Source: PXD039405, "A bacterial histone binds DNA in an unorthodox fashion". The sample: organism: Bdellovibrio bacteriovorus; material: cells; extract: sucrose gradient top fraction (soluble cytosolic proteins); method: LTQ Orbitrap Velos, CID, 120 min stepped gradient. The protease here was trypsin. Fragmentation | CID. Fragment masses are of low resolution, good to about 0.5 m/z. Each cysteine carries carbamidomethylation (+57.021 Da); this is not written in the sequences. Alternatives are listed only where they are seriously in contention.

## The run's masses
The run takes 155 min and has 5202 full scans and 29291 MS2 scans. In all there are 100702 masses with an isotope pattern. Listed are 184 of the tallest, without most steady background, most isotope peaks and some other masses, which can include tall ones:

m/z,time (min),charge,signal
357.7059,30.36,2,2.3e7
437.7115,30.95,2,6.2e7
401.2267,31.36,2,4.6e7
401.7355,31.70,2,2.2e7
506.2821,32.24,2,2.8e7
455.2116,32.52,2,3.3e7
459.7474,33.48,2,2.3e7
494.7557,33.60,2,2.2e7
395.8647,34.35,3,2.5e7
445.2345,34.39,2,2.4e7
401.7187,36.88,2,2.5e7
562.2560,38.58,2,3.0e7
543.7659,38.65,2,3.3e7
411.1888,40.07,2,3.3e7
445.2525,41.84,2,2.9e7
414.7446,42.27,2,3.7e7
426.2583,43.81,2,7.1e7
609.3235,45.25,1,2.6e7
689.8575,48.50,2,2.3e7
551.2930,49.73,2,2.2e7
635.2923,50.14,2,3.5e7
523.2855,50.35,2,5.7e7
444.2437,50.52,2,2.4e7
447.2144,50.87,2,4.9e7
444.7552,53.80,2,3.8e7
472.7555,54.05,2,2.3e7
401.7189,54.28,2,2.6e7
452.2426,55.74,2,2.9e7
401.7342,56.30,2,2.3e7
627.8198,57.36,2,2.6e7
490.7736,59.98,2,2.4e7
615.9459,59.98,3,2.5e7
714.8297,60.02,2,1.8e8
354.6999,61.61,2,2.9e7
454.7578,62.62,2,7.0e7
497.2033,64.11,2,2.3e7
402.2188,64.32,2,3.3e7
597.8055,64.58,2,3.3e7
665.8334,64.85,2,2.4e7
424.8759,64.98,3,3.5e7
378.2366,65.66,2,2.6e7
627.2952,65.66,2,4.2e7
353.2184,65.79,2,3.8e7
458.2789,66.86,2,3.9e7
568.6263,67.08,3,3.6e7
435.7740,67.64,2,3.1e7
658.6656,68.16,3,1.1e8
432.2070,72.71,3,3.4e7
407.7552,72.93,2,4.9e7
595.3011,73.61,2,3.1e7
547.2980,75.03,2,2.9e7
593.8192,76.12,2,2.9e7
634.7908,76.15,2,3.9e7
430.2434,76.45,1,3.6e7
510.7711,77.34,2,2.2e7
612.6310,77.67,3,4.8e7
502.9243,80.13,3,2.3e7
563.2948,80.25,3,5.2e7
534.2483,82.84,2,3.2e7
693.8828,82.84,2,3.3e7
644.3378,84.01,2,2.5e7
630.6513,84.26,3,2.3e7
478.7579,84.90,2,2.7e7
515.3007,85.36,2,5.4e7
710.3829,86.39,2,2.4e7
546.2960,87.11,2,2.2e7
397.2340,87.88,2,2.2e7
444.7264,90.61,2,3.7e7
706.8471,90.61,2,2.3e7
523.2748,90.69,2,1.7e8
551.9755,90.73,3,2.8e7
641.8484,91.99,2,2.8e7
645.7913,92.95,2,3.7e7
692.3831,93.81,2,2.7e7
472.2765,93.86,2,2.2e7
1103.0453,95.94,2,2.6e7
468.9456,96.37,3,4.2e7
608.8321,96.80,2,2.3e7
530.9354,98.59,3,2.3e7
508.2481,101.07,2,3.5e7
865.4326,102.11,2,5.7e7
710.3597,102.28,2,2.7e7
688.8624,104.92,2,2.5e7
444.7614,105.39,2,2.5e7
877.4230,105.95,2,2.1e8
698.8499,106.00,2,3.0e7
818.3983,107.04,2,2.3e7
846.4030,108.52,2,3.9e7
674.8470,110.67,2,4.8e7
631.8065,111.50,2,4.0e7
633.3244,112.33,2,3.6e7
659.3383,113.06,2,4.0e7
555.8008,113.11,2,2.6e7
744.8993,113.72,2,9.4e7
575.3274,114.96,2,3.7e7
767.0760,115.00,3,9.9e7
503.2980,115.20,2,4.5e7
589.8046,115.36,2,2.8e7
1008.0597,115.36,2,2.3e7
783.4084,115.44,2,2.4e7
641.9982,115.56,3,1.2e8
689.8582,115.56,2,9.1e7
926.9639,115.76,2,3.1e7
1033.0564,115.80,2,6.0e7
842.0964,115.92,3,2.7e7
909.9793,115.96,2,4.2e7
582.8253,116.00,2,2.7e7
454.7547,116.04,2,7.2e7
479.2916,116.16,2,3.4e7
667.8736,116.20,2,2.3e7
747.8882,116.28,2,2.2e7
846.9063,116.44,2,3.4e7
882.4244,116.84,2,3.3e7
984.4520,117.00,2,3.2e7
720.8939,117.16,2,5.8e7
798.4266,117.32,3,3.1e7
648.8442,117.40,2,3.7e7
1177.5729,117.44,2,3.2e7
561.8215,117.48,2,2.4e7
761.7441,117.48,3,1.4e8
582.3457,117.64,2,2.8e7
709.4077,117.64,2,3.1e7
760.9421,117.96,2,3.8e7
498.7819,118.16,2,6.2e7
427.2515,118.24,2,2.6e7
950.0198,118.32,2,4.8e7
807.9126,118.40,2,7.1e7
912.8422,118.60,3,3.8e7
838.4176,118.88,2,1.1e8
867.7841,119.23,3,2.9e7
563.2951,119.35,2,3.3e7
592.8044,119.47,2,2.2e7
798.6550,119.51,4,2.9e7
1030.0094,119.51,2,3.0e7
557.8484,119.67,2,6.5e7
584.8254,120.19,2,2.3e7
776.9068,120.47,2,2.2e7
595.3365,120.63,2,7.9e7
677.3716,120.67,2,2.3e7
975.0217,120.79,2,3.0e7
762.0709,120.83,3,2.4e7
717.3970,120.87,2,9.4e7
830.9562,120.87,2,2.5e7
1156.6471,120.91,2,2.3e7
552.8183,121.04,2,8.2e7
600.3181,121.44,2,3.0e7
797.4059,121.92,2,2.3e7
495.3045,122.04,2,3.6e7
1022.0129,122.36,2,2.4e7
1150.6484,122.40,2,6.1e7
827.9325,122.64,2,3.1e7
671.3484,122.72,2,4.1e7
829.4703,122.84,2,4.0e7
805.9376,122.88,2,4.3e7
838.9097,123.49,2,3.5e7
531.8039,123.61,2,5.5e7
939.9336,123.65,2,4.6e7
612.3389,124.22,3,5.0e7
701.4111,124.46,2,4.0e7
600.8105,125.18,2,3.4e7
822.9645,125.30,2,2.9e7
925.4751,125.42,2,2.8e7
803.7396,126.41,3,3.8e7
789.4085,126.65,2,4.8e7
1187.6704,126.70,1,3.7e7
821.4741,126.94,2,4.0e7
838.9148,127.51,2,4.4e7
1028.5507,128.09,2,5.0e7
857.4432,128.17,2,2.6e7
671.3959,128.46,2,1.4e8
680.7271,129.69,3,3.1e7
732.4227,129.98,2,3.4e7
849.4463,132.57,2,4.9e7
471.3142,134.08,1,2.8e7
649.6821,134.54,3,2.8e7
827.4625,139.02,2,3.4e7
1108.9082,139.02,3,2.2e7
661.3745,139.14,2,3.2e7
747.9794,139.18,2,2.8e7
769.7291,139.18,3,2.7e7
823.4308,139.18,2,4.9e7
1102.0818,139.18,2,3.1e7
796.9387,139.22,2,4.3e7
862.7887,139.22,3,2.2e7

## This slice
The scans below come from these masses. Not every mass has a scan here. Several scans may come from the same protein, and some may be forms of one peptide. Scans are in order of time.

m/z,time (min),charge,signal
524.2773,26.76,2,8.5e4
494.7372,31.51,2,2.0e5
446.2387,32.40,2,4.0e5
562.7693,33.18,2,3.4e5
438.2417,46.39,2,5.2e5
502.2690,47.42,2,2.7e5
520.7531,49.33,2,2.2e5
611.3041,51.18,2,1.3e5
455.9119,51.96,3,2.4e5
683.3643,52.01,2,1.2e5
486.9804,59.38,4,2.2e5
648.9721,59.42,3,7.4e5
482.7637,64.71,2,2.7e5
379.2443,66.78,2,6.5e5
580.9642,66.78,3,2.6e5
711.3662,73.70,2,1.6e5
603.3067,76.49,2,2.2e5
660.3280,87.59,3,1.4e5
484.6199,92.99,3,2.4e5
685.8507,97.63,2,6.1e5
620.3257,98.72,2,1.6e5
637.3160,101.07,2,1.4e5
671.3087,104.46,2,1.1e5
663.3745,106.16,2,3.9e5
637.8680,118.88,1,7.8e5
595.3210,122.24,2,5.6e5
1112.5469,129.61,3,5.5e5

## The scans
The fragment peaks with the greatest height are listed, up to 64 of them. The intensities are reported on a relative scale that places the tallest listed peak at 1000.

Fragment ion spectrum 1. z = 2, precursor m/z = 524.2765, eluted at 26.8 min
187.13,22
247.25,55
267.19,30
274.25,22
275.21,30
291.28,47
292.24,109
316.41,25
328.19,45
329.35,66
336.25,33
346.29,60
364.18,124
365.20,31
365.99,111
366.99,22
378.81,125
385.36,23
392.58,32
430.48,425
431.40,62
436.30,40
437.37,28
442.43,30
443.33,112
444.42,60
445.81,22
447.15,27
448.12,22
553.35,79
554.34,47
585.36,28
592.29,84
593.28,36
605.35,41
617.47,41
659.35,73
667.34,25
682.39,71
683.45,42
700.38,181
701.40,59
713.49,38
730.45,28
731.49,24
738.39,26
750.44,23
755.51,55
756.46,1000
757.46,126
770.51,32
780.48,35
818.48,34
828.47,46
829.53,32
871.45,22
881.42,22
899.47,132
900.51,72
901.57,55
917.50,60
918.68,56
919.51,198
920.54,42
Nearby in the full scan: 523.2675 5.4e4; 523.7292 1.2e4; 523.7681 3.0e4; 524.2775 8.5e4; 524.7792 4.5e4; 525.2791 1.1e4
Ions assigned: y3 = 346.29 | y4 = 443.33 | y6 = 659.35 | y7 = 756.46 | y7^2 = 378.81 | y8 = 919.51 | b2 = 292.24 | b5 = 605.35 | y7-H2O = 738.39 | b2-H2O = 274.25 | b7-H2O = 755.51 | y7 iso1 = 757.46 | y8 iso1 = 920.54
Peptide matches:
1. KYPSEPAQK | 0.99

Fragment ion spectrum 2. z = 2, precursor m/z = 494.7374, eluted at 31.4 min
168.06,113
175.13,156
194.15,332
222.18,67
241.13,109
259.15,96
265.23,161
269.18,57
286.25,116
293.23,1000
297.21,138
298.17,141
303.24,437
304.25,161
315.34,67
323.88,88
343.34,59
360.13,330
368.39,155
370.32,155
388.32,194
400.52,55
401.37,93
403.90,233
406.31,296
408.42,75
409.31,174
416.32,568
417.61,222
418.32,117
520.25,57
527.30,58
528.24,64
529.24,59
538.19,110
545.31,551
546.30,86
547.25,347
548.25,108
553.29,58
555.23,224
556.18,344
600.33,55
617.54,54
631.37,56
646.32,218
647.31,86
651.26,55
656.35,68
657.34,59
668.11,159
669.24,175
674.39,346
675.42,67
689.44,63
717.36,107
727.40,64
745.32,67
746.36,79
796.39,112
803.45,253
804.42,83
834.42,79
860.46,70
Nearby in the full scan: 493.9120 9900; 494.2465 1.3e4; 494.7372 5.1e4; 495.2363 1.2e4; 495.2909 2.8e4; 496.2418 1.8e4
Ions assigned: y1 = 175.13 | y2 = 303.24 | y3 = 416.32 | y4 = 545.31 | y5 = 674.39 | y6 = 803.45 | y7 = 860.46 | y4-H2O = 527.30 | y4-NH3 = 528.24 | y5-H2O = 656.35 | b2-H2O = 168.06 | b3-H2O = 297.21 | b3-NH3 = 298.17 | b5-H2O = 555.23 | b6-NH3 = 669.24 | b7-H2O = 796.39 | y4 iso1 = 546.30 | y5 iso1 = 675.42 | y6 iso1 = 804.42
Peptide matches:
1. QGEEEIQR | 0.99

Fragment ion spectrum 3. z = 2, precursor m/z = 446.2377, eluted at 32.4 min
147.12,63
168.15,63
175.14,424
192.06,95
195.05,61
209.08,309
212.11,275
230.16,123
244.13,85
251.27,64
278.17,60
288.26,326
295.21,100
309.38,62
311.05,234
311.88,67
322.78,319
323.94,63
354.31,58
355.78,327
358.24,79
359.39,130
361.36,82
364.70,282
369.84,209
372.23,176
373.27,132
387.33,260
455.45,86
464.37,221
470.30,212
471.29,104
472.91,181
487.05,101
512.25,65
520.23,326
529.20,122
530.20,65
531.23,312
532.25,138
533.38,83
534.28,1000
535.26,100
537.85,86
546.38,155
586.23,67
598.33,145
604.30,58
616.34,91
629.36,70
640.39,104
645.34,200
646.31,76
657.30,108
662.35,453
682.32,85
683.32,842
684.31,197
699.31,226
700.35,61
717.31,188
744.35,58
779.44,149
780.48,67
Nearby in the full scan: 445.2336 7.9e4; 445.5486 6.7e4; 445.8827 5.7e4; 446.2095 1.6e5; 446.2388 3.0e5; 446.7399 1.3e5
Ions assigned: y1 = 175.14 | y2 = 288.26 | y3 = 387.33 | y4 = 534.28 | y5 = 662.35 | b3 = 230.16 | b4 = 358.24 | b6 = 604.30 | b7 = 717.31 | y5-NH3 = 645.34 | b3-H2O = 212.11 | b6-H2O = 586.23 | b7-H2O = 699.31 | y4 iso1 = 535.26 | y5-NH3 iso1 = 646.31
Peptide matches:
1. AGTQM(+15.99)VIR | 0.95

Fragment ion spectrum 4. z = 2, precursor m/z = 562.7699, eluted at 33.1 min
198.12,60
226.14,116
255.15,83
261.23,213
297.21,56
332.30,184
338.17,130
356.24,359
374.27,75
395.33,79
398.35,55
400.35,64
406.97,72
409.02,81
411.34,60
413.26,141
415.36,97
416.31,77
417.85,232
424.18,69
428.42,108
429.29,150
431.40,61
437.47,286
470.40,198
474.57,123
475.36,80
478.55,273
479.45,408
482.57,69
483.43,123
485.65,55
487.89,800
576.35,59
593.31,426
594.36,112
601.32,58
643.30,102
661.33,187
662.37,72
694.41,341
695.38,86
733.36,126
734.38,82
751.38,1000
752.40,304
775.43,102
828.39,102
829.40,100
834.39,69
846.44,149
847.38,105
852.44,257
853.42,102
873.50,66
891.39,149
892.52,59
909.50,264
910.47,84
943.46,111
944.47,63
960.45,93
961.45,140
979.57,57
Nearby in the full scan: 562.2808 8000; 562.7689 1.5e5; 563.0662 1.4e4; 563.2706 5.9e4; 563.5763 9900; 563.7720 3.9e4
Ions assigned: y2 = 261.23 | y3 = 332.30 | y5 = 593.31 | y6 = 694.41 | y7 = 751.38 | y8 = 852.44 | y9 = 909.50 | b5 = 374.27 | y4-NH3 = 429.29 | y5-NH3 = 576.35 | y8-H2O = 834.39 | b3-H2O = 198.12 | b4-H2O = 255.15 | b5-H2O = 356.24 | b6-H2O = 413.26 | b8-H2O = 661.33 | b9-H2O = 775.43 | b10-H2O = 846.44 | b11-H2O = 960.45 | b11-NH3 = 961.45 | y5 iso1 = 594.36 | y6 iso1 = 695.38 | y7 iso1 = 752.40 | y8 iso1 = 853.42 | y9 iso1 = 910.47
Peptide matches:
1. GGTGTGTFNANK | 0.99

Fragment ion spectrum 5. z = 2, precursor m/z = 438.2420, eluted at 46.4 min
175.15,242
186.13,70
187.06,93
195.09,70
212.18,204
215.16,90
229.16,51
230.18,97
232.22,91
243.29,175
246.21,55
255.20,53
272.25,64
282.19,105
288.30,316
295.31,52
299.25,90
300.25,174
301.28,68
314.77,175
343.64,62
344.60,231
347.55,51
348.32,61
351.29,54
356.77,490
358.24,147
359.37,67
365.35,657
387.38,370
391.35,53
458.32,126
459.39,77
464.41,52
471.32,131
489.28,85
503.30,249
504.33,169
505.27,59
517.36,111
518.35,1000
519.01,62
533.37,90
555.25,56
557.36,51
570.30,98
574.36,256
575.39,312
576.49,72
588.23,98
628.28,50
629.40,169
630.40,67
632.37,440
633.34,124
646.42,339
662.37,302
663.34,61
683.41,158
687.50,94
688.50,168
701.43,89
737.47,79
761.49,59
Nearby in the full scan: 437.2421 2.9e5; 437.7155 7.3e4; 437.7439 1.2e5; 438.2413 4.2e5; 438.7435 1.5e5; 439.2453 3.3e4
Relative to scan 3, this peptide measures about 15.99 Da lighter. The peaks in common include scan 3's b3, b4, y1, y2 and y3. Moved by the same mass: scan 3's b6 to 588.23, b7 to 701.43, y4 to 518.35, y5 to 646.42.
Ions assigned: y1 = 175.15 | y2 = 288.30 | y3 = 387.38 | y4 = 518.35 | y5 = 646.42 | b3 = 230.18 | b4 = 358.24 | b5 = 489.28 | b6 = 588.23 | b7 = 701.43 | y5-NH3 = 629.40 | b3-H2O = 212.18 | b5-H2O = 471.32 | b6-H2O = 570.30 | b7-H2O = 683.41 | y5-NH3 iso1 = 630.40
Peptide matches:
1. AGTQMVIR | 0.99

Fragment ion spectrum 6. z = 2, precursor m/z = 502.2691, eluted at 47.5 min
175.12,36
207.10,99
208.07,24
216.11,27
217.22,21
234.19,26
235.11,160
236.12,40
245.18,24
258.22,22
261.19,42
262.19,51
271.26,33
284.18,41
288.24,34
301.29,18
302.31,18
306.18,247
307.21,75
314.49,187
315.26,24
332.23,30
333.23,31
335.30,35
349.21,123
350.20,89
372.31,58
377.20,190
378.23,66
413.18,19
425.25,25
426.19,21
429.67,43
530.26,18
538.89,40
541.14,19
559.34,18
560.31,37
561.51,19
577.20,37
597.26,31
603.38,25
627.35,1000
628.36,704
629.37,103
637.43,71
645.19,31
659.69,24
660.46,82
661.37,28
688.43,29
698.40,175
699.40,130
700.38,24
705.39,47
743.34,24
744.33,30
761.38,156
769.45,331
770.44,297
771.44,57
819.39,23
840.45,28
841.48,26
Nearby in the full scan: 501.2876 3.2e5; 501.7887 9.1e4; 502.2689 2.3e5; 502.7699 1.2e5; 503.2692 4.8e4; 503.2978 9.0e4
Ions assigned: y1 = 175.12 | y5 = 627.35 | y5^2 = 314.49 | y6 = 698.40 | y7 = 769.45 | y8 = 840.45 | b2 = 235.11 | b3 = 306.18 | b4 = 377.20 | y2-NH3 = 271.26 | a2 = 207.10 | a4 = 349.21 | b4 iso1 = 378.23
Peptide matches:
1. YAAAPQNLR | 0.99

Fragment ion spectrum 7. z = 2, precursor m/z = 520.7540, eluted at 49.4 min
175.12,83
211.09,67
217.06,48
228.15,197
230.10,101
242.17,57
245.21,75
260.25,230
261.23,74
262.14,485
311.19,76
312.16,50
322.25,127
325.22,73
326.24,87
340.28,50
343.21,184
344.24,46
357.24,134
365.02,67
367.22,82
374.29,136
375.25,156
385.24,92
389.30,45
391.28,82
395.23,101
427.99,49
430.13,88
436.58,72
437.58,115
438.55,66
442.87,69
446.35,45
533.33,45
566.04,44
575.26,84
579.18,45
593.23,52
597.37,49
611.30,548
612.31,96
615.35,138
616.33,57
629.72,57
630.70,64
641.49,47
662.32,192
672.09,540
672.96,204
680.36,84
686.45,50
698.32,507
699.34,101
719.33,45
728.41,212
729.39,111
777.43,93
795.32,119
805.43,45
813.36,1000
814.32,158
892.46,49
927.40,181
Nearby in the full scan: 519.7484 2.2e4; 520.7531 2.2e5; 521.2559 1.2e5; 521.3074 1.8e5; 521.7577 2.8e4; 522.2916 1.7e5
Ions assigned: y1 = 175.12 | y2 = 322.25 | y5 = 611.30 | y6 = 698.32 | y7 = 813.36 | y8 = 927.40 | b2 = 228.15 | b3 = 343.21 | b4 = 430.13 | b7 = 719.33 | y3-H2O = 391.28 | y5-H2O = 593.23 | y6-H2O = 680.36 | y7-H2O = 795.32 | b2-NH3 = 211.09 | b3-H2O = 325.22 | b3-NH3 = 326.24 | b6-NH3 = 615.35 | y5 iso1 = 612.31 | b6-NH3 iso1 = 616.33 | y6 iso1 = 699.34 | y7 iso1 = 814.32
Peptide matches:
1. LNDSTTSFR | 0.99

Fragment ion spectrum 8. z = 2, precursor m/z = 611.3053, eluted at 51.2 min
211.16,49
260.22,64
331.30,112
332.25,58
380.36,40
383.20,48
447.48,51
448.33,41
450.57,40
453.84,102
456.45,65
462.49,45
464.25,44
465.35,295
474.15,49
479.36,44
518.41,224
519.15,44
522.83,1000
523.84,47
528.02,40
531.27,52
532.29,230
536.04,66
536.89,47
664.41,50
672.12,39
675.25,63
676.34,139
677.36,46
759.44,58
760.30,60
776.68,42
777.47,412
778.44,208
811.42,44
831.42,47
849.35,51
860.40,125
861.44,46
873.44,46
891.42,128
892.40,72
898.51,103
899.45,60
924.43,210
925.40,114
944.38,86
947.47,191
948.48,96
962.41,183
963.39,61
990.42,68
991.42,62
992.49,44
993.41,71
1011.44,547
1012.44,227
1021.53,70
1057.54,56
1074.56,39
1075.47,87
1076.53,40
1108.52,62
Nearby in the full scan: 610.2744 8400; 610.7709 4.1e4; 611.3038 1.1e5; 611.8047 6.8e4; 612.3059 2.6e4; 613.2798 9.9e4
Ions assigned: y2 = 260.22 | y3 = 331.30 | y6 = 676.34 | y7 = 777.47 | y8 = 924.43 | y9 = 1011.44 | y10 = 1108.52 | b2 = 211.16 | b6 = 675.25 | b8 = 891.42 | b9 = 962.41 | b10 = 1075.47 | y7-H2O = 759.44 | y7-NH3 = 760.30 | y8-H2O^2 = 453.84 | y9-H2O = 993.41 | b8-H2O = 873.44 | b9-H2O = 944.38 | b10-H2O = 1057.54 | y6 iso1 = 677.36 | y7 iso1 = 778.44 | b8 iso1 = 892.40 | y8 iso1 = 925.40 | b9 iso1 = 963.39 | y9 iso1 = 1012.44 | b10 iso1 = 1076.53
Peptide matches:
1. LPSM(+15.99)TESEAIK | 0.99

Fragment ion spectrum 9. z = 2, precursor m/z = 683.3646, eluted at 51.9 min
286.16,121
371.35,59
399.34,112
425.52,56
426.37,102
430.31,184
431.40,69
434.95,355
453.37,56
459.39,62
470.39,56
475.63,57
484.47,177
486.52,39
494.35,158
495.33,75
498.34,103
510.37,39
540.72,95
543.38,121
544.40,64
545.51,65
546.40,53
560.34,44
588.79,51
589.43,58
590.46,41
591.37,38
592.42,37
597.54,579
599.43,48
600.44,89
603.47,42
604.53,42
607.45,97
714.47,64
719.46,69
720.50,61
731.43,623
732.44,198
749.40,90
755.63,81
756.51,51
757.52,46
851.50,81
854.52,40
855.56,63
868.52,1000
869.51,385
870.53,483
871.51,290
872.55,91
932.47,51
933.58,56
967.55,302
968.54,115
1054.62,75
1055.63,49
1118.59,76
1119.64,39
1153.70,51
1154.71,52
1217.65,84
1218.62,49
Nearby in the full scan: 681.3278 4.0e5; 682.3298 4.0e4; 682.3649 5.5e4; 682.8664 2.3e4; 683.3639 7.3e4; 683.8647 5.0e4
Ions assigned: y4 = 459.39 | y5 = 560.34 | y7 = 731.43 | y8 = 868.52 | y8^2 = 434.95 | y9 = 967.55 | y9^2 = 484.47 | y10^2 = 540.72 | y11^2 = 597.54 | b3 = 286.16 | b4 = 399.34 | b5 = 498.34 | b7 = 749.40 | y5-NH3 = 543.38 | y6-H2O = 599.43 | y6-NH3 = 600.44 | y7-NH3 = 714.47 | y8-NH3 = 851.50 | a5 = 470.39 | y8 iso1 = 869.51 | y9 iso1 = 968.54
Peptide matches:
1. GDLLVHNGTANVR | 0.99

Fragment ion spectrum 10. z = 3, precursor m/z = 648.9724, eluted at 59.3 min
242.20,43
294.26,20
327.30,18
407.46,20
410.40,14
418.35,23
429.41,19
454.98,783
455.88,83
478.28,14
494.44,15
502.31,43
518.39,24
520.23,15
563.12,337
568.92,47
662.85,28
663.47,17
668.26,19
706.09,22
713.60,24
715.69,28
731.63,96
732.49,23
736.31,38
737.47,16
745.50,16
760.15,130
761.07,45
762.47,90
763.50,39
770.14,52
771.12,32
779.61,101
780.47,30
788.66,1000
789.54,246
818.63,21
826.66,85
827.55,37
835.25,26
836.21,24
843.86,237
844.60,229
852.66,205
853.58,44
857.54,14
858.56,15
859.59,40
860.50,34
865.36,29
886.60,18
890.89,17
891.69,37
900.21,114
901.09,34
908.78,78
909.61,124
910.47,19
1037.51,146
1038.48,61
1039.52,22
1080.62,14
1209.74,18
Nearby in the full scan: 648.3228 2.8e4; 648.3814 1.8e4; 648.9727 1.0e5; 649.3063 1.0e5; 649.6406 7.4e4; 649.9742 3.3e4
Ions assigned: y2 = 294.26 | y7^2 = 454.98 | y9 = 1080.62 | y10 = 1209.74 | y11^2 = 662.85 | y12^2 = 731.63 | y13^2 = 760.15 | y14^2 = 788.66 | y15^2 = 852.66 | b3 = 242.20 | b8 = 736.31 | b9 = 865.36 | b11 = 1037.51 | b12^2 = 563.12 | b15^2 = 770.14 | b16^2 = 826.66 | y4-H2O = 518.39 | y14-H2O^2 = 779.61 | y15-H2O^2 or y15-NH3^2 = 843.86 | b17^2 or y16-H2O^2 = 900.21 | b8 iso1 = 737.47 | b11 iso1 = 1038.48
Peptide matches:
1. GALQGGHDEGDSREELFK | 0.99

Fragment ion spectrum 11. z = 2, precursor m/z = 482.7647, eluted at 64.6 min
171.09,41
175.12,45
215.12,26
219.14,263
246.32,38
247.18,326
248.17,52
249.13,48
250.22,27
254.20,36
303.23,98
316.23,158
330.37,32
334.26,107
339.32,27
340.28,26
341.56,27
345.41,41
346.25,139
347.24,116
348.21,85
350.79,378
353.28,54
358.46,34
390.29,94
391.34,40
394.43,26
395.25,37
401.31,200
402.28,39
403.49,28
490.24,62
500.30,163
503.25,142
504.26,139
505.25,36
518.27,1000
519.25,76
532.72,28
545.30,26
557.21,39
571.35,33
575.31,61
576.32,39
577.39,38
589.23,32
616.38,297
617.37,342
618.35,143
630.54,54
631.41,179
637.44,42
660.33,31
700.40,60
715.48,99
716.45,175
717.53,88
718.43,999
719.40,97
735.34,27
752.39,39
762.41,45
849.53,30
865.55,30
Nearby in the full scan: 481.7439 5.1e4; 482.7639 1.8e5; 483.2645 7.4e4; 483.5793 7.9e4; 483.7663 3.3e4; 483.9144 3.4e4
Ions assigned: y1 = 175.12 | y2 = 246.32 | y3 = 303.23 | y4 = 390.29 | y6 = 518.27 | y7 = 631.41 | y8 = 718.43 | y9 = 865.55 | b2 = 247.18 | b3 = 334.26 | b6 = 575.31 | y8-H2O = 700.40 | y8-H2O^2 = 350.79 | b3-H2O = 316.23 | a2 = 219.14 | a9 = 762.41 | b5-H2O or y6-H2O = 500.30 | y6 iso1 = 519.25
Peptide matches:
1. VFSIAGSGAR | 0.99

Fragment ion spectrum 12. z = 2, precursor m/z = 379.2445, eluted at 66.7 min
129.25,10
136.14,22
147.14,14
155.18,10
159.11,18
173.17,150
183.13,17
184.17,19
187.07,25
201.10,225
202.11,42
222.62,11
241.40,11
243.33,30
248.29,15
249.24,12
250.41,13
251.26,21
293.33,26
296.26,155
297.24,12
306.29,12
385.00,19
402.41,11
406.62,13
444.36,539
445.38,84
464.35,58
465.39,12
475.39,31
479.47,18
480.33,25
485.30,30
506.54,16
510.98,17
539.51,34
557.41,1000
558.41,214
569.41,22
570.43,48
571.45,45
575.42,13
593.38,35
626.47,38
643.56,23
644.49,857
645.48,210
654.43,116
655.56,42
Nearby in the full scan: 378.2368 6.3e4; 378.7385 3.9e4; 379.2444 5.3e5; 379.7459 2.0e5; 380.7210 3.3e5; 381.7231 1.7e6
Ions assigned: y4 = 444.36 | y5 = 557.41 | y6 = 644.49 | b2 = 201.10 | y5-H2O = 539.51 | y6-H2O = 626.47 | b3-H2O = 296.26 | b6-H2O = 593.38 | a2 = 173.17 | y4 iso1 = 445.38 | y5 iso1 = 558.41 | y6 iso1 = 645.48
Peptide matches:
1. ISLPVTK | 0.99

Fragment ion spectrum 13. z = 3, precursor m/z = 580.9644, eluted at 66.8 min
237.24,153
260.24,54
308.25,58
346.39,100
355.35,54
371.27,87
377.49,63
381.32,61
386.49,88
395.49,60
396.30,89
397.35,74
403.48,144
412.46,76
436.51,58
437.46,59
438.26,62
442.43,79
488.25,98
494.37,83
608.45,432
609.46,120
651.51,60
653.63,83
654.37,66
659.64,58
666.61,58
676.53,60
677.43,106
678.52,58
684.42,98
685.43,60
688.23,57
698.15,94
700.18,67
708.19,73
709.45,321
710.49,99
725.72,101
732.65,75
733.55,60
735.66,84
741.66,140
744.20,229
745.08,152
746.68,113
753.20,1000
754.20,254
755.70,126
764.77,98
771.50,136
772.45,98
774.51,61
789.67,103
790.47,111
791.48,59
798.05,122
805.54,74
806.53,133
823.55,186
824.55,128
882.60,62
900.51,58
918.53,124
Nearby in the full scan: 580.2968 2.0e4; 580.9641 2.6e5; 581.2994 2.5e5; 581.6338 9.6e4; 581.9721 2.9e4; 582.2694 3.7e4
Ions assigned: y2 = 260.24 | y4 = 494.37 | y6 = 608.45 | y7 = 709.45 | y7^2 = 355.35 | y8 = 823.55 | y8^2 = 412.46 | y12^2 = 653.63 | y14^2 = 753.20 | b2 = 237.24 | b3 = 308.25 | b6 = 684.42 | b7 = 771.50 | b7^2 = 386.49 | b8 = 918.53 | b14^2 = 741.66 | b15^2 = 798.05 | y8-H2O = 805.54 | y8-NH3 = 806.53 | y8-H2O^2 = 403.48 | b8-H2O = 900.51 | y6 iso1 = 609.46 | y7 iso1 = 710.49
Peptide matches:
1. VHAQTFSFNTGGPHIK | 0.99

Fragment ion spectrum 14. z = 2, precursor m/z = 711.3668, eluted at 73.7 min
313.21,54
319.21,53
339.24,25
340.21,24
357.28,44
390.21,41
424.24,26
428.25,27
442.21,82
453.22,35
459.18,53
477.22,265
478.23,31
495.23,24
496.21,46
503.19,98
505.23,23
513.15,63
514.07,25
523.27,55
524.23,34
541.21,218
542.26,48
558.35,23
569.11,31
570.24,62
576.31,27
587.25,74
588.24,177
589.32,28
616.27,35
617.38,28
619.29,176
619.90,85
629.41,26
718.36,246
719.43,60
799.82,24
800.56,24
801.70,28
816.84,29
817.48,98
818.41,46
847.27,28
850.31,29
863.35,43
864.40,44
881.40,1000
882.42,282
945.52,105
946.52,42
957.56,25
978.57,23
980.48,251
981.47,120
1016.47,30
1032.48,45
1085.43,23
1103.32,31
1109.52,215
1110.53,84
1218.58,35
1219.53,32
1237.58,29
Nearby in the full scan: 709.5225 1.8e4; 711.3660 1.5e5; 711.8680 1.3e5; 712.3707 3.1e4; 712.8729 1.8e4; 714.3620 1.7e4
Ions assigned: y3 = 319.21 | y4 = 390.21 | y5 = 477.22 | y7 = 718.36 | y8 = 881.40 | y9 = 980.48 | y10 = 1109.52 | y11 = 1237.58 | y11^2 = 619.29 | b3 = 313.21 | b4 = 442.21 | b5 = 541.21 | b7 = 817.48 | b8 = 945.52 | b9 = 1032.48 | b11 = 1218.58 | y5-H2O = 459.18 | y6-H2O = 587.25 | y6-NH3 = 588.24 | y8-H2O = 863.35 | y8-NH3 = 864.40 | b4-H2O = 424.24 | b5-H2O = 523.27 | y5 iso1 = 478.23 | b5 iso1 = 542.26 | y6-NH3 iso1 = 589.32 | y7 iso1 = 719.43 | b7 iso1 = 818.41 | y8 iso1 = 882.42 | b8 iso1 = 946.52 | y9 iso1 = 981.47 | y10 iso1 = 1110.53
Peptide matches:
1. LAQEVYIQSADGK | 0.99

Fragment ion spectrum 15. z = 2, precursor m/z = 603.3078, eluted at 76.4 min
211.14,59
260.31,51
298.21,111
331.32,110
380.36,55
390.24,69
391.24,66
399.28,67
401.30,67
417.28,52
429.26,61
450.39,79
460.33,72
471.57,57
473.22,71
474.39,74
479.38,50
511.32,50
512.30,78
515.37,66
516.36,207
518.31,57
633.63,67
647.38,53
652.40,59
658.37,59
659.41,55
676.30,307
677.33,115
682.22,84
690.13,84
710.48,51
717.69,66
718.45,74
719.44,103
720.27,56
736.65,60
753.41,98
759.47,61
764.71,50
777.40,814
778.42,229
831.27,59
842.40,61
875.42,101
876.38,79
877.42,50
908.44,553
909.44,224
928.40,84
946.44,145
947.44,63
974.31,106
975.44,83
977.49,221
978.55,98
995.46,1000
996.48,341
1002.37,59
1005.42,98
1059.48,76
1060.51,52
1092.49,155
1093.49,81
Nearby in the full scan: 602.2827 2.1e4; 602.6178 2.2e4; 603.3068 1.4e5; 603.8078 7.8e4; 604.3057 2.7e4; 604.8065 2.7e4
Against scan 8, this peptide measures about 15.99 Da lighter. Recurring here: that scan's b2, y2, y3, y6 and y7. Moved by the same mass: scan 8's b8 to 875.42, b9 to 946.44, b10 to 1059.48, y8 to 908.44, y9 to 995.46.
Ions assigned: y2 = 260.31 | y3 = 331.32 | y4 = 460.33 | y6 = 676.30 | y7 = 777.40 | y8 = 908.44 | y9 = 995.46 | y10 = 1092.49 | b2 = 211.14 | b3 = 298.21 | b4 = 429.26 | b8 = 875.42 | b9 = 946.44 | b10 = 1059.48 | y6-H2O = 658.37 | y7-H2O = 759.47 | y9-H2O = 977.49 | b5-H2O = 512.30 | b9-H2O = 928.40 | a4 = 401.30 | y6 iso1 = 677.33 | y7 iso1 = 778.42 | y8 iso1 = 909.44 | b9 iso1 = 947.44 | y9-H2O iso1 = 978.55 | y9 iso1 = 996.48 | b10 iso1 = 1060.51 | y10 iso1 = 1093.49
Peptide matches:
1. LPSMTESEAIK | 0.99

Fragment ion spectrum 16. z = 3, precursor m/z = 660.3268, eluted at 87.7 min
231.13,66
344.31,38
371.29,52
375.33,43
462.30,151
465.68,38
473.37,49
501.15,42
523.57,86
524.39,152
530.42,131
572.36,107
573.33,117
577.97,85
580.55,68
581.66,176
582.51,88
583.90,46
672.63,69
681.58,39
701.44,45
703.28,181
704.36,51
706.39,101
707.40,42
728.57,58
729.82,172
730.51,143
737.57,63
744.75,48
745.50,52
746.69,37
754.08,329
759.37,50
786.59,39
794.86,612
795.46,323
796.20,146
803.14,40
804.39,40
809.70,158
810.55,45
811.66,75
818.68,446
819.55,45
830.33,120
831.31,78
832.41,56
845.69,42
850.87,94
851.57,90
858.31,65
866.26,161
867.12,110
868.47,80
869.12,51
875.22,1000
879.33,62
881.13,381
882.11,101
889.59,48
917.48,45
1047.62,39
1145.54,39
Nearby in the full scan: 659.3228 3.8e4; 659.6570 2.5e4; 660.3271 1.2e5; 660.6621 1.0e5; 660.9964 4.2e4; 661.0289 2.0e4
Ions assigned: y3 = 375.33 | y4 = 462.30 | y6 = 703.28 | y8 = 889.59 | y12^2 = 672.63 | y13^2 = 754.08 | y14^2 = 818.68 | y15^2 = 875.22 | b2 = 231.13 | b3 = 344.31 | b4 = 473.37 | b7 = 879.33 | b13^2 = 759.37 | b14^2 = 803.14 | y5-H2O = 572.36 | y5-NH3 = 573.33 | b15-NH3^2 or b15-H2O^2 = 850.87 | y6 iso1 = 704.36
Peptide matches:
1. TEIEYKDPNGEIQSLSR | 0.99

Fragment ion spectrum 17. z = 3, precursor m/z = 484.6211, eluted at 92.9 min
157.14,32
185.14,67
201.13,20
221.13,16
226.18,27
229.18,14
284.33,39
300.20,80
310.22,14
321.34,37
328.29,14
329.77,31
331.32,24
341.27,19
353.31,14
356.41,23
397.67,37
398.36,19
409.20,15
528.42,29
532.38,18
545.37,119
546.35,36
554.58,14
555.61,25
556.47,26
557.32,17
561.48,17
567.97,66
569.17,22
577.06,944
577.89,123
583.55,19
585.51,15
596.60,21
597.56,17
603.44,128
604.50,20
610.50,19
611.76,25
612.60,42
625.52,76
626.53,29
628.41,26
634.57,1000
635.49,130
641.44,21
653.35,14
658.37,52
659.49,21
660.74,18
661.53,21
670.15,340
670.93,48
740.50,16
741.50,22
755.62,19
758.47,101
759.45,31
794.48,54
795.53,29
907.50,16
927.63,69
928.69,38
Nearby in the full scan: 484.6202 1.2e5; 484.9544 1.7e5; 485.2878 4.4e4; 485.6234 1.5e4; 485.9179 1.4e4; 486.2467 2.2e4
Ions assigned: y3 = 331.32 | y5 = 545.37 | y6 = 658.37 | y6^2 = 329.77 | y9 = 927.63 | y11^2 = 577.06 | y12^2 = 634.57 | y13^2 = 670.15 | b2 = 185.14 | b3 = 300.20 | b8 = 794.48 | b8^2 = 397.67 | y6-NH3 = 641.44 | a2 = 157.14 | y5 iso1 = 546.35 | y6 iso1 = 659.49 | b8 iso1 = 795.53 | y9 iso1 = 928.69
Peptide matches:
1. LADPKPTALVDLAK | 0.99

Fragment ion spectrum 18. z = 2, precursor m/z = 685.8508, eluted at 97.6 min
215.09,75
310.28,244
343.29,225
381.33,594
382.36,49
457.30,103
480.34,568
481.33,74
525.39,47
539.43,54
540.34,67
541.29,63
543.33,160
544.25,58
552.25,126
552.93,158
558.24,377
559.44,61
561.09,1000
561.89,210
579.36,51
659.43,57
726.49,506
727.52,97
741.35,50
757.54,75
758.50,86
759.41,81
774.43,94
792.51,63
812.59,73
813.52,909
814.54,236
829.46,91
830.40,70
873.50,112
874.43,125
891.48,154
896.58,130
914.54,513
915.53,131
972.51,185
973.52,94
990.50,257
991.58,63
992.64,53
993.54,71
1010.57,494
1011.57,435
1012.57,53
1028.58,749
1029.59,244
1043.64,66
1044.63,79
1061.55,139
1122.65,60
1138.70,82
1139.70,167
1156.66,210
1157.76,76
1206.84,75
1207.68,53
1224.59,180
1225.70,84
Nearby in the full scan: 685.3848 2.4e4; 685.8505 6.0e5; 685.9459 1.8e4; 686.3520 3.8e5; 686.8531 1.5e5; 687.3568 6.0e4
Ions assigned: y2 = 310.28 | y3 = 381.33 | y4 = 480.34 | y5 = 579.36 | y6 = 726.49 | y7 = 813.52 | y8 = 914.54 | y9 = 1028.58 | y10 = 1156.66 | b2 = 215.09 | b3 = 343.29 | b4 = 457.30 | b5 = 558.24 | b7 = 792.51 | b8 = 891.48 | b9 = 990.50 | b10 = 1061.55 | b11 = 1224.59 | y8-H2O = 896.58 | y10-H2O = 1138.70 | y10-NH3 = 1139.70 | b5-H2O = 540.34 | b7-H2O = 774.43 | b8-H2O = 873.50 | b8-NH3 = 874.43 | b9-H2O = 972.51 | b10-H2O = 1043.64 | b10-NH3 = 1044.63 | y3 iso1 = 382.36 | y4 iso1 = 481.33 | y6 iso1 = 727.52 | y7 iso1 = 814.54 | y8 iso1 = 915.53 | b9 iso1 = 991.58 | y9 iso1 = 1029.59 | y10 iso1 = 1157.76 | b11 iso1 = 1225.70
Peptide matches:
1. DVQNTSFVVAYK | 0.99

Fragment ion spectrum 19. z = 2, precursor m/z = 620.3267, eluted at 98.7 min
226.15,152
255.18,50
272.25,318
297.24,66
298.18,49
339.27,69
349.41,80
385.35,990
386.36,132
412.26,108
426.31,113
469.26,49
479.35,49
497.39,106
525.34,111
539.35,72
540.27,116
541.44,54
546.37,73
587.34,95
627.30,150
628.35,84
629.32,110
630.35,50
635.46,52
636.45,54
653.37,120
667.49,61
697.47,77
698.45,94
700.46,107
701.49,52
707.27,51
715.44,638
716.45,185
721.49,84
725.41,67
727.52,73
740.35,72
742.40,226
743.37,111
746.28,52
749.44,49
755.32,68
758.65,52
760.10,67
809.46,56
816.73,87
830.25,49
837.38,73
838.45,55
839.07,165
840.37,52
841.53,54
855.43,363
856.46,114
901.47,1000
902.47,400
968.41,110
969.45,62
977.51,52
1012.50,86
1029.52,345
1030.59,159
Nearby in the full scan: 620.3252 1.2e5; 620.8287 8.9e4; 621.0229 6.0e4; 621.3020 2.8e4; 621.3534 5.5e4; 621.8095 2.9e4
Ions assigned: y2 = 272.25 | y3 = 385.35 | y5 = 587.34 | y6 = 715.44 | y7 = 901.47 | y8 = 1029.52 | b3 = 339.27 | b4 = 525.34 | b5 = 653.37 | b6 = 740.35 | b7 = 855.43 | b8 = 968.41 | y2-NH3 = 255.18 | y6-H2O = 697.47 | y6-NH3 = 698.45 | y6-H2O^2 = 349.41 | y8-NH3 = 1012.50 | b5-H2O = 635.46 | b5-NH3 = 636.45 | b7-H2O = 837.38 | a4 = 497.39 | y3 iso1 = 386.36 | y6 iso1 = 716.45 | b7 iso1 = 856.46 | y7 iso1 = 902.47 | b8 iso1 = 969.45 | y8 iso1 = 1030.59
Peptide matches:
1. LPQWQSDIPR | 0.99

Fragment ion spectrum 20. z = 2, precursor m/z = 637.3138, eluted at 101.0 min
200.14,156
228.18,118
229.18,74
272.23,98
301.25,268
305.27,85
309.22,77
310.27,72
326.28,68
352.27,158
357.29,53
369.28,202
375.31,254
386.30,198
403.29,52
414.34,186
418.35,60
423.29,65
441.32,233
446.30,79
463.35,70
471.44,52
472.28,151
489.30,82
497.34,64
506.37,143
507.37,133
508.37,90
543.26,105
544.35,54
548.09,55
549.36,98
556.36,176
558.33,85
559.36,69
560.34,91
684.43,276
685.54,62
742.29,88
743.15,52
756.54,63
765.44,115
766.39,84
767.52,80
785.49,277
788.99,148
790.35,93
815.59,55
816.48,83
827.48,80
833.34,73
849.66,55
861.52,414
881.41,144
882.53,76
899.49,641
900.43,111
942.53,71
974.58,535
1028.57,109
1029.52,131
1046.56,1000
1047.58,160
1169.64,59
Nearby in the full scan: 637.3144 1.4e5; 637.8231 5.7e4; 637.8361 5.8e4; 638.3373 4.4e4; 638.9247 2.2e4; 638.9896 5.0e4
Ions assigned: y2 = 310.27 | y3 = 441.32 | y6 = 684.43 | y7 = 785.49 | y8 = 899.49 | y9 = 1046.56 | b2 = 228.18 | b3 = 375.31 | b4 = 489.30 | y3-H2O = 423.29 | y9-H2O = 1028.57 | y9-NH3 = 1029.52 | b3-H2O = 357.29 | b4-H2O = 471.44 | b4-NH3 = 472.28 | b8-H2O = 815.59 | b8-NH3 = 816.48 | a2 = 200.14 | y6 iso1 = 685.54 | y8 iso1 = 900.43 | y9 iso1 = 1047.58
Peptide matches:
1. NLFNTSGVMYK | 0.99

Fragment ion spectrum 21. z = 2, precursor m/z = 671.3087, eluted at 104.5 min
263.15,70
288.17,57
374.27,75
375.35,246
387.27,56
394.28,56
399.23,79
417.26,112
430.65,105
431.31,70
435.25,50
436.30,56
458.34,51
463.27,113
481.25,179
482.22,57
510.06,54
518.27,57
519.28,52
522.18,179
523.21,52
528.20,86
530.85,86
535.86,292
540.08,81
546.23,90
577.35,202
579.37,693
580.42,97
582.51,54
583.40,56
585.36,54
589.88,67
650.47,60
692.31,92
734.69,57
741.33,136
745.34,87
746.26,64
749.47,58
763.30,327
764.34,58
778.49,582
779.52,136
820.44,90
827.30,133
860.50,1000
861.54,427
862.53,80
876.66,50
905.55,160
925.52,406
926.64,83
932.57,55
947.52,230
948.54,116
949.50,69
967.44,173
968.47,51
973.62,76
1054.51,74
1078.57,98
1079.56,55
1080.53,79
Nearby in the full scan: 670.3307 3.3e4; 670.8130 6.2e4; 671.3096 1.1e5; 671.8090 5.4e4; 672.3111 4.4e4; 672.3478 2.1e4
Ions assigned: y3 = 375.35 | y5 = 579.37 | y6 = 650.47 | y7 = 778.49 | y8 = 925.52 | y8^2 = 463.27 | y9 = 1054.51 | y10^2 = 585.36 | b3 = 288.17 | b4 = 417.26 | b6 = 692.31 | b7 = 763.30 | b8 = 820.44 | b9 = 967.44 | b4-H2O = 399.23 | b5-H2O = 546.23 | b7-H2O = 745.34 | y5 iso1 = 580.42 | b7 iso1 = 764.34 | y7 iso1 = 779.52 | y8 iso1 = 926.64 | b9 iso1 = 968.47
Peptide matches:
1. DGDEFQAGFTVR | 0.99

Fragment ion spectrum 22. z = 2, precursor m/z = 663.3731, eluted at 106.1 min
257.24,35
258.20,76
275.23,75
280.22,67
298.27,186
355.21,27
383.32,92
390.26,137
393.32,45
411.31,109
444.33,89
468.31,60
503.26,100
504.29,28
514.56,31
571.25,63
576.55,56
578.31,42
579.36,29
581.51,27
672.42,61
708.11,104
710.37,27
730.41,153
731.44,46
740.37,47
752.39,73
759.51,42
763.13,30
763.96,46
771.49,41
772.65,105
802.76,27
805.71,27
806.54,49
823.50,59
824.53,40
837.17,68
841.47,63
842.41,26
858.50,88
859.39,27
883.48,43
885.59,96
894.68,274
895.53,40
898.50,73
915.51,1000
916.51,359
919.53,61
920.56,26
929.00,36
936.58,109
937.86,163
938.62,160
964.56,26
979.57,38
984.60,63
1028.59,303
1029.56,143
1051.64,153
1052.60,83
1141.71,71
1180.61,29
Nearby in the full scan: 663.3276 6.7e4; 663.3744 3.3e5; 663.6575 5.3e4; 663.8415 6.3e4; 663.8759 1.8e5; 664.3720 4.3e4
Ions assigned: y2 = 275.23 | y3 = 390.26 | y4 = 503.26 | y6 = 730.41 | y7 = 858.50 | y8 = 915.51 | y9 = 1028.59 | y10 = 1141.71 | b3 = 298.27 | b4 = 411.31 | b5 = 468.31 | b7 = 710.37 | b8 = 823.50 | b9 = 936.58 | b10 = 1051.64 | y2-H2O = 257.24 | y2-NH3 = 258.20 | y7-NH3 = 841.47 | y8-NH3 = 898.50 | b3-H2O = 280.22 | b4-H2O = 393.32 | b6-H2O = 578.31 | b8-NH3 = 806.54 | b9-NH3 = 919.53 | a4 = 383.32 | y4 iso1 = 504.29 | y6 iso1 = 731.44 | b8 iso1 = 824.53 | y7-NH3 iso1 = 842.41 | y7 iso1 = 859.39 | y8 iso1 = 916.51 | b9-NH3 iso1 = 920.56 | y9 iso1 = 1029.56 | b10 iso1 = 1052.60
Peptide matches:
1. SPLLGQNLLDQK | 0.99

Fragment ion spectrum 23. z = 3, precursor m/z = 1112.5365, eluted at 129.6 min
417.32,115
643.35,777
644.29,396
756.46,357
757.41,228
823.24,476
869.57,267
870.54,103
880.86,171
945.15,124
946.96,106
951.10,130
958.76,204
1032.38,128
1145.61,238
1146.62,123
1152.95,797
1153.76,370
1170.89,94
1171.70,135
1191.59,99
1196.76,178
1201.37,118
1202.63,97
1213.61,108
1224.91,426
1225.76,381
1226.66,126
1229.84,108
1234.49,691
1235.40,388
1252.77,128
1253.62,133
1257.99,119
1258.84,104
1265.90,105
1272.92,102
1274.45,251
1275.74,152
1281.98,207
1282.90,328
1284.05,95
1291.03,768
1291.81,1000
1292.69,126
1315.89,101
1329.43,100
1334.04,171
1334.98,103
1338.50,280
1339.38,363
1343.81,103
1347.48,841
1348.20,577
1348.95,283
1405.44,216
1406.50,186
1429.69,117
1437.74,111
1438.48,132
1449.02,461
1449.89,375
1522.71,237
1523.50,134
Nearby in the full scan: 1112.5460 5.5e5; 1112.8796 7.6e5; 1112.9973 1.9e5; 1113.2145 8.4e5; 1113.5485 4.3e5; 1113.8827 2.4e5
Ions assigned: y4 = 417.32 | y6 = 643.35 | y7 = 756.46 | y8 = 869.57 | y10 = 1145.61 | y15^2 = 880.86 | y16^2 = 945.15 | y20^2 = 1152.95 | y24^2 = 1405.44 | y25^2 = 1449.02 | y26^2 = 1522.71 | b8 = 1032.38 | b12-H2O = 1429.69 | y14^2 or y21^3 = 823.24 | y21^2 or b20^2 = 1234.49 | y22^2 or b21^2 = 1291.03 | b22^2 or y23^2 = 1347.48 | y6 iso1 = 644.29 | y7 iso1 = 757.41 | y8 iso1 = 870.54 | y10 iso1 = 1146.62
Peptide matches:
1. EYFSDLNYTLSNEDTRIEFELLPEGANR | 0.90

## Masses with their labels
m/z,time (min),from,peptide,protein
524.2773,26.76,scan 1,KYPSEPAQK,Protease (Q6MNZ5)
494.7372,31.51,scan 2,QGEEEIQR,Putative lipoprotein (Q6MR05)
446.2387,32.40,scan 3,AGTQM(+15.99)VIR,Putative transferase (Q6MIJ9)
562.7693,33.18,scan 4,GGTGTGTFNANK,Cell wall surface anchor family protein (Q6MIH5)
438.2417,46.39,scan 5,AGTQMVIR,Putative transferase (Q6MIJ9)
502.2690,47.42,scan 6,YAAAPQNLR,Putative lipoprotein (Q6MR05)
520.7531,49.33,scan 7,LNDSTTSFR,Putative lipoprotein (Q6MR05)
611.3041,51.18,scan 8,LPSM(+15.99)TESEAIK,Putative arsenate reductase (Q6MQV1)
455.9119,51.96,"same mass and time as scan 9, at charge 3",GDLLVHNGTANVR,Cell wall surface anchor family protein (Q6MIH5)
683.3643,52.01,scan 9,GDLLVHNGTANVR,Cell wall surface anchor family protein (Q6MIH5)
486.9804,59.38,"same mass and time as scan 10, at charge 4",GALQGGHDEGDSREELFK,Putative transferase (Q6MIJ9)
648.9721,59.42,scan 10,GALQGGHDEGDSREELFK,Putative transferase (Q6MIJ9)
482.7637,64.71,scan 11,VFSIAGSGAR,Putative transferase (Q6MIJ9)
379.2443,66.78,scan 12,ISLPVTK,Protease (Q6MNZ5)
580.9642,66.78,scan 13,VHAQTFSFNTGGPHIK,Putative lipoprotein (Q6MR05)
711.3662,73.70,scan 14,LAQEVYIQSADGK,Putative lipoprotein (Q6MR05)
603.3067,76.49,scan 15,LPSMTESEAIK,Putative arsenate reductase (Q6MQV1)
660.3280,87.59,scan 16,TEIEYKDPNGEIQSLSR,Putative lipoprotein (Q6MR05)
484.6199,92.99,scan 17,LADPKPTALVDLAK,Putative lipoprotein (Q6MR05)
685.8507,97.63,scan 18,DVQNTSFVVAYK,Protease (Q6MNZ5)
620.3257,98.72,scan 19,LPQWQSDIPR,Putative lipoprotein (Q6MR05)
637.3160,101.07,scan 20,NLFNTSGVMYK,Putative arsenate reductase (Q6MQV1)
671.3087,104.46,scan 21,DGDEFQAGFTVR,Putative lipoprotein (Q6MR05)
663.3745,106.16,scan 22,SPLLGQNLLDQK,Putative lipoprotein (Q6MR05)
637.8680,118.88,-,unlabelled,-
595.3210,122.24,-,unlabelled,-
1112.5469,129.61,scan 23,EYFSDLNYTLSNEDTRIEFELLPEGANR,Putative transferase (Q6MIJ9)

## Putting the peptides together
- Scans 1, 12 and 18: 3 peptides of Protease (Bd1077, Q6MNZ5). These scans cover residues 48-54, 268-276 and 286-297 of its 466 residues.
- Scans 2, 6, 7, 13, 14, 16, 17, 19, 21 and 22: 10 peptides of Putative lipoprotein (Bd0296, Q6MR05). These scans cover residues 94-109, 263-275, 447-458, 763-770, 797-822, 1038-1051, 1197-1205, 1242-1253 and 1589-1598 of its 1822 residues.
- Scans 3, 5, 10, 11 and 23: 4 peptides of Putative transferase (Bd3156, Q6MIJ9). These scans cover residues 4-41, 89-106 and 317-324 of its 367 residues.
- Scans 4 and 9: 2 peptides of Cell wall surface anchor family protein (Bd3182, Q6MIH5). These scans cover residues 462-474 and 566-577 of its 922 residues.
- Scans 8, 15 and 20: 2 peptides of Putative arsenate reductase (Bd0355, Q6MQV1). These scans cover residues 58-68 and 76-86 of its 119 residues.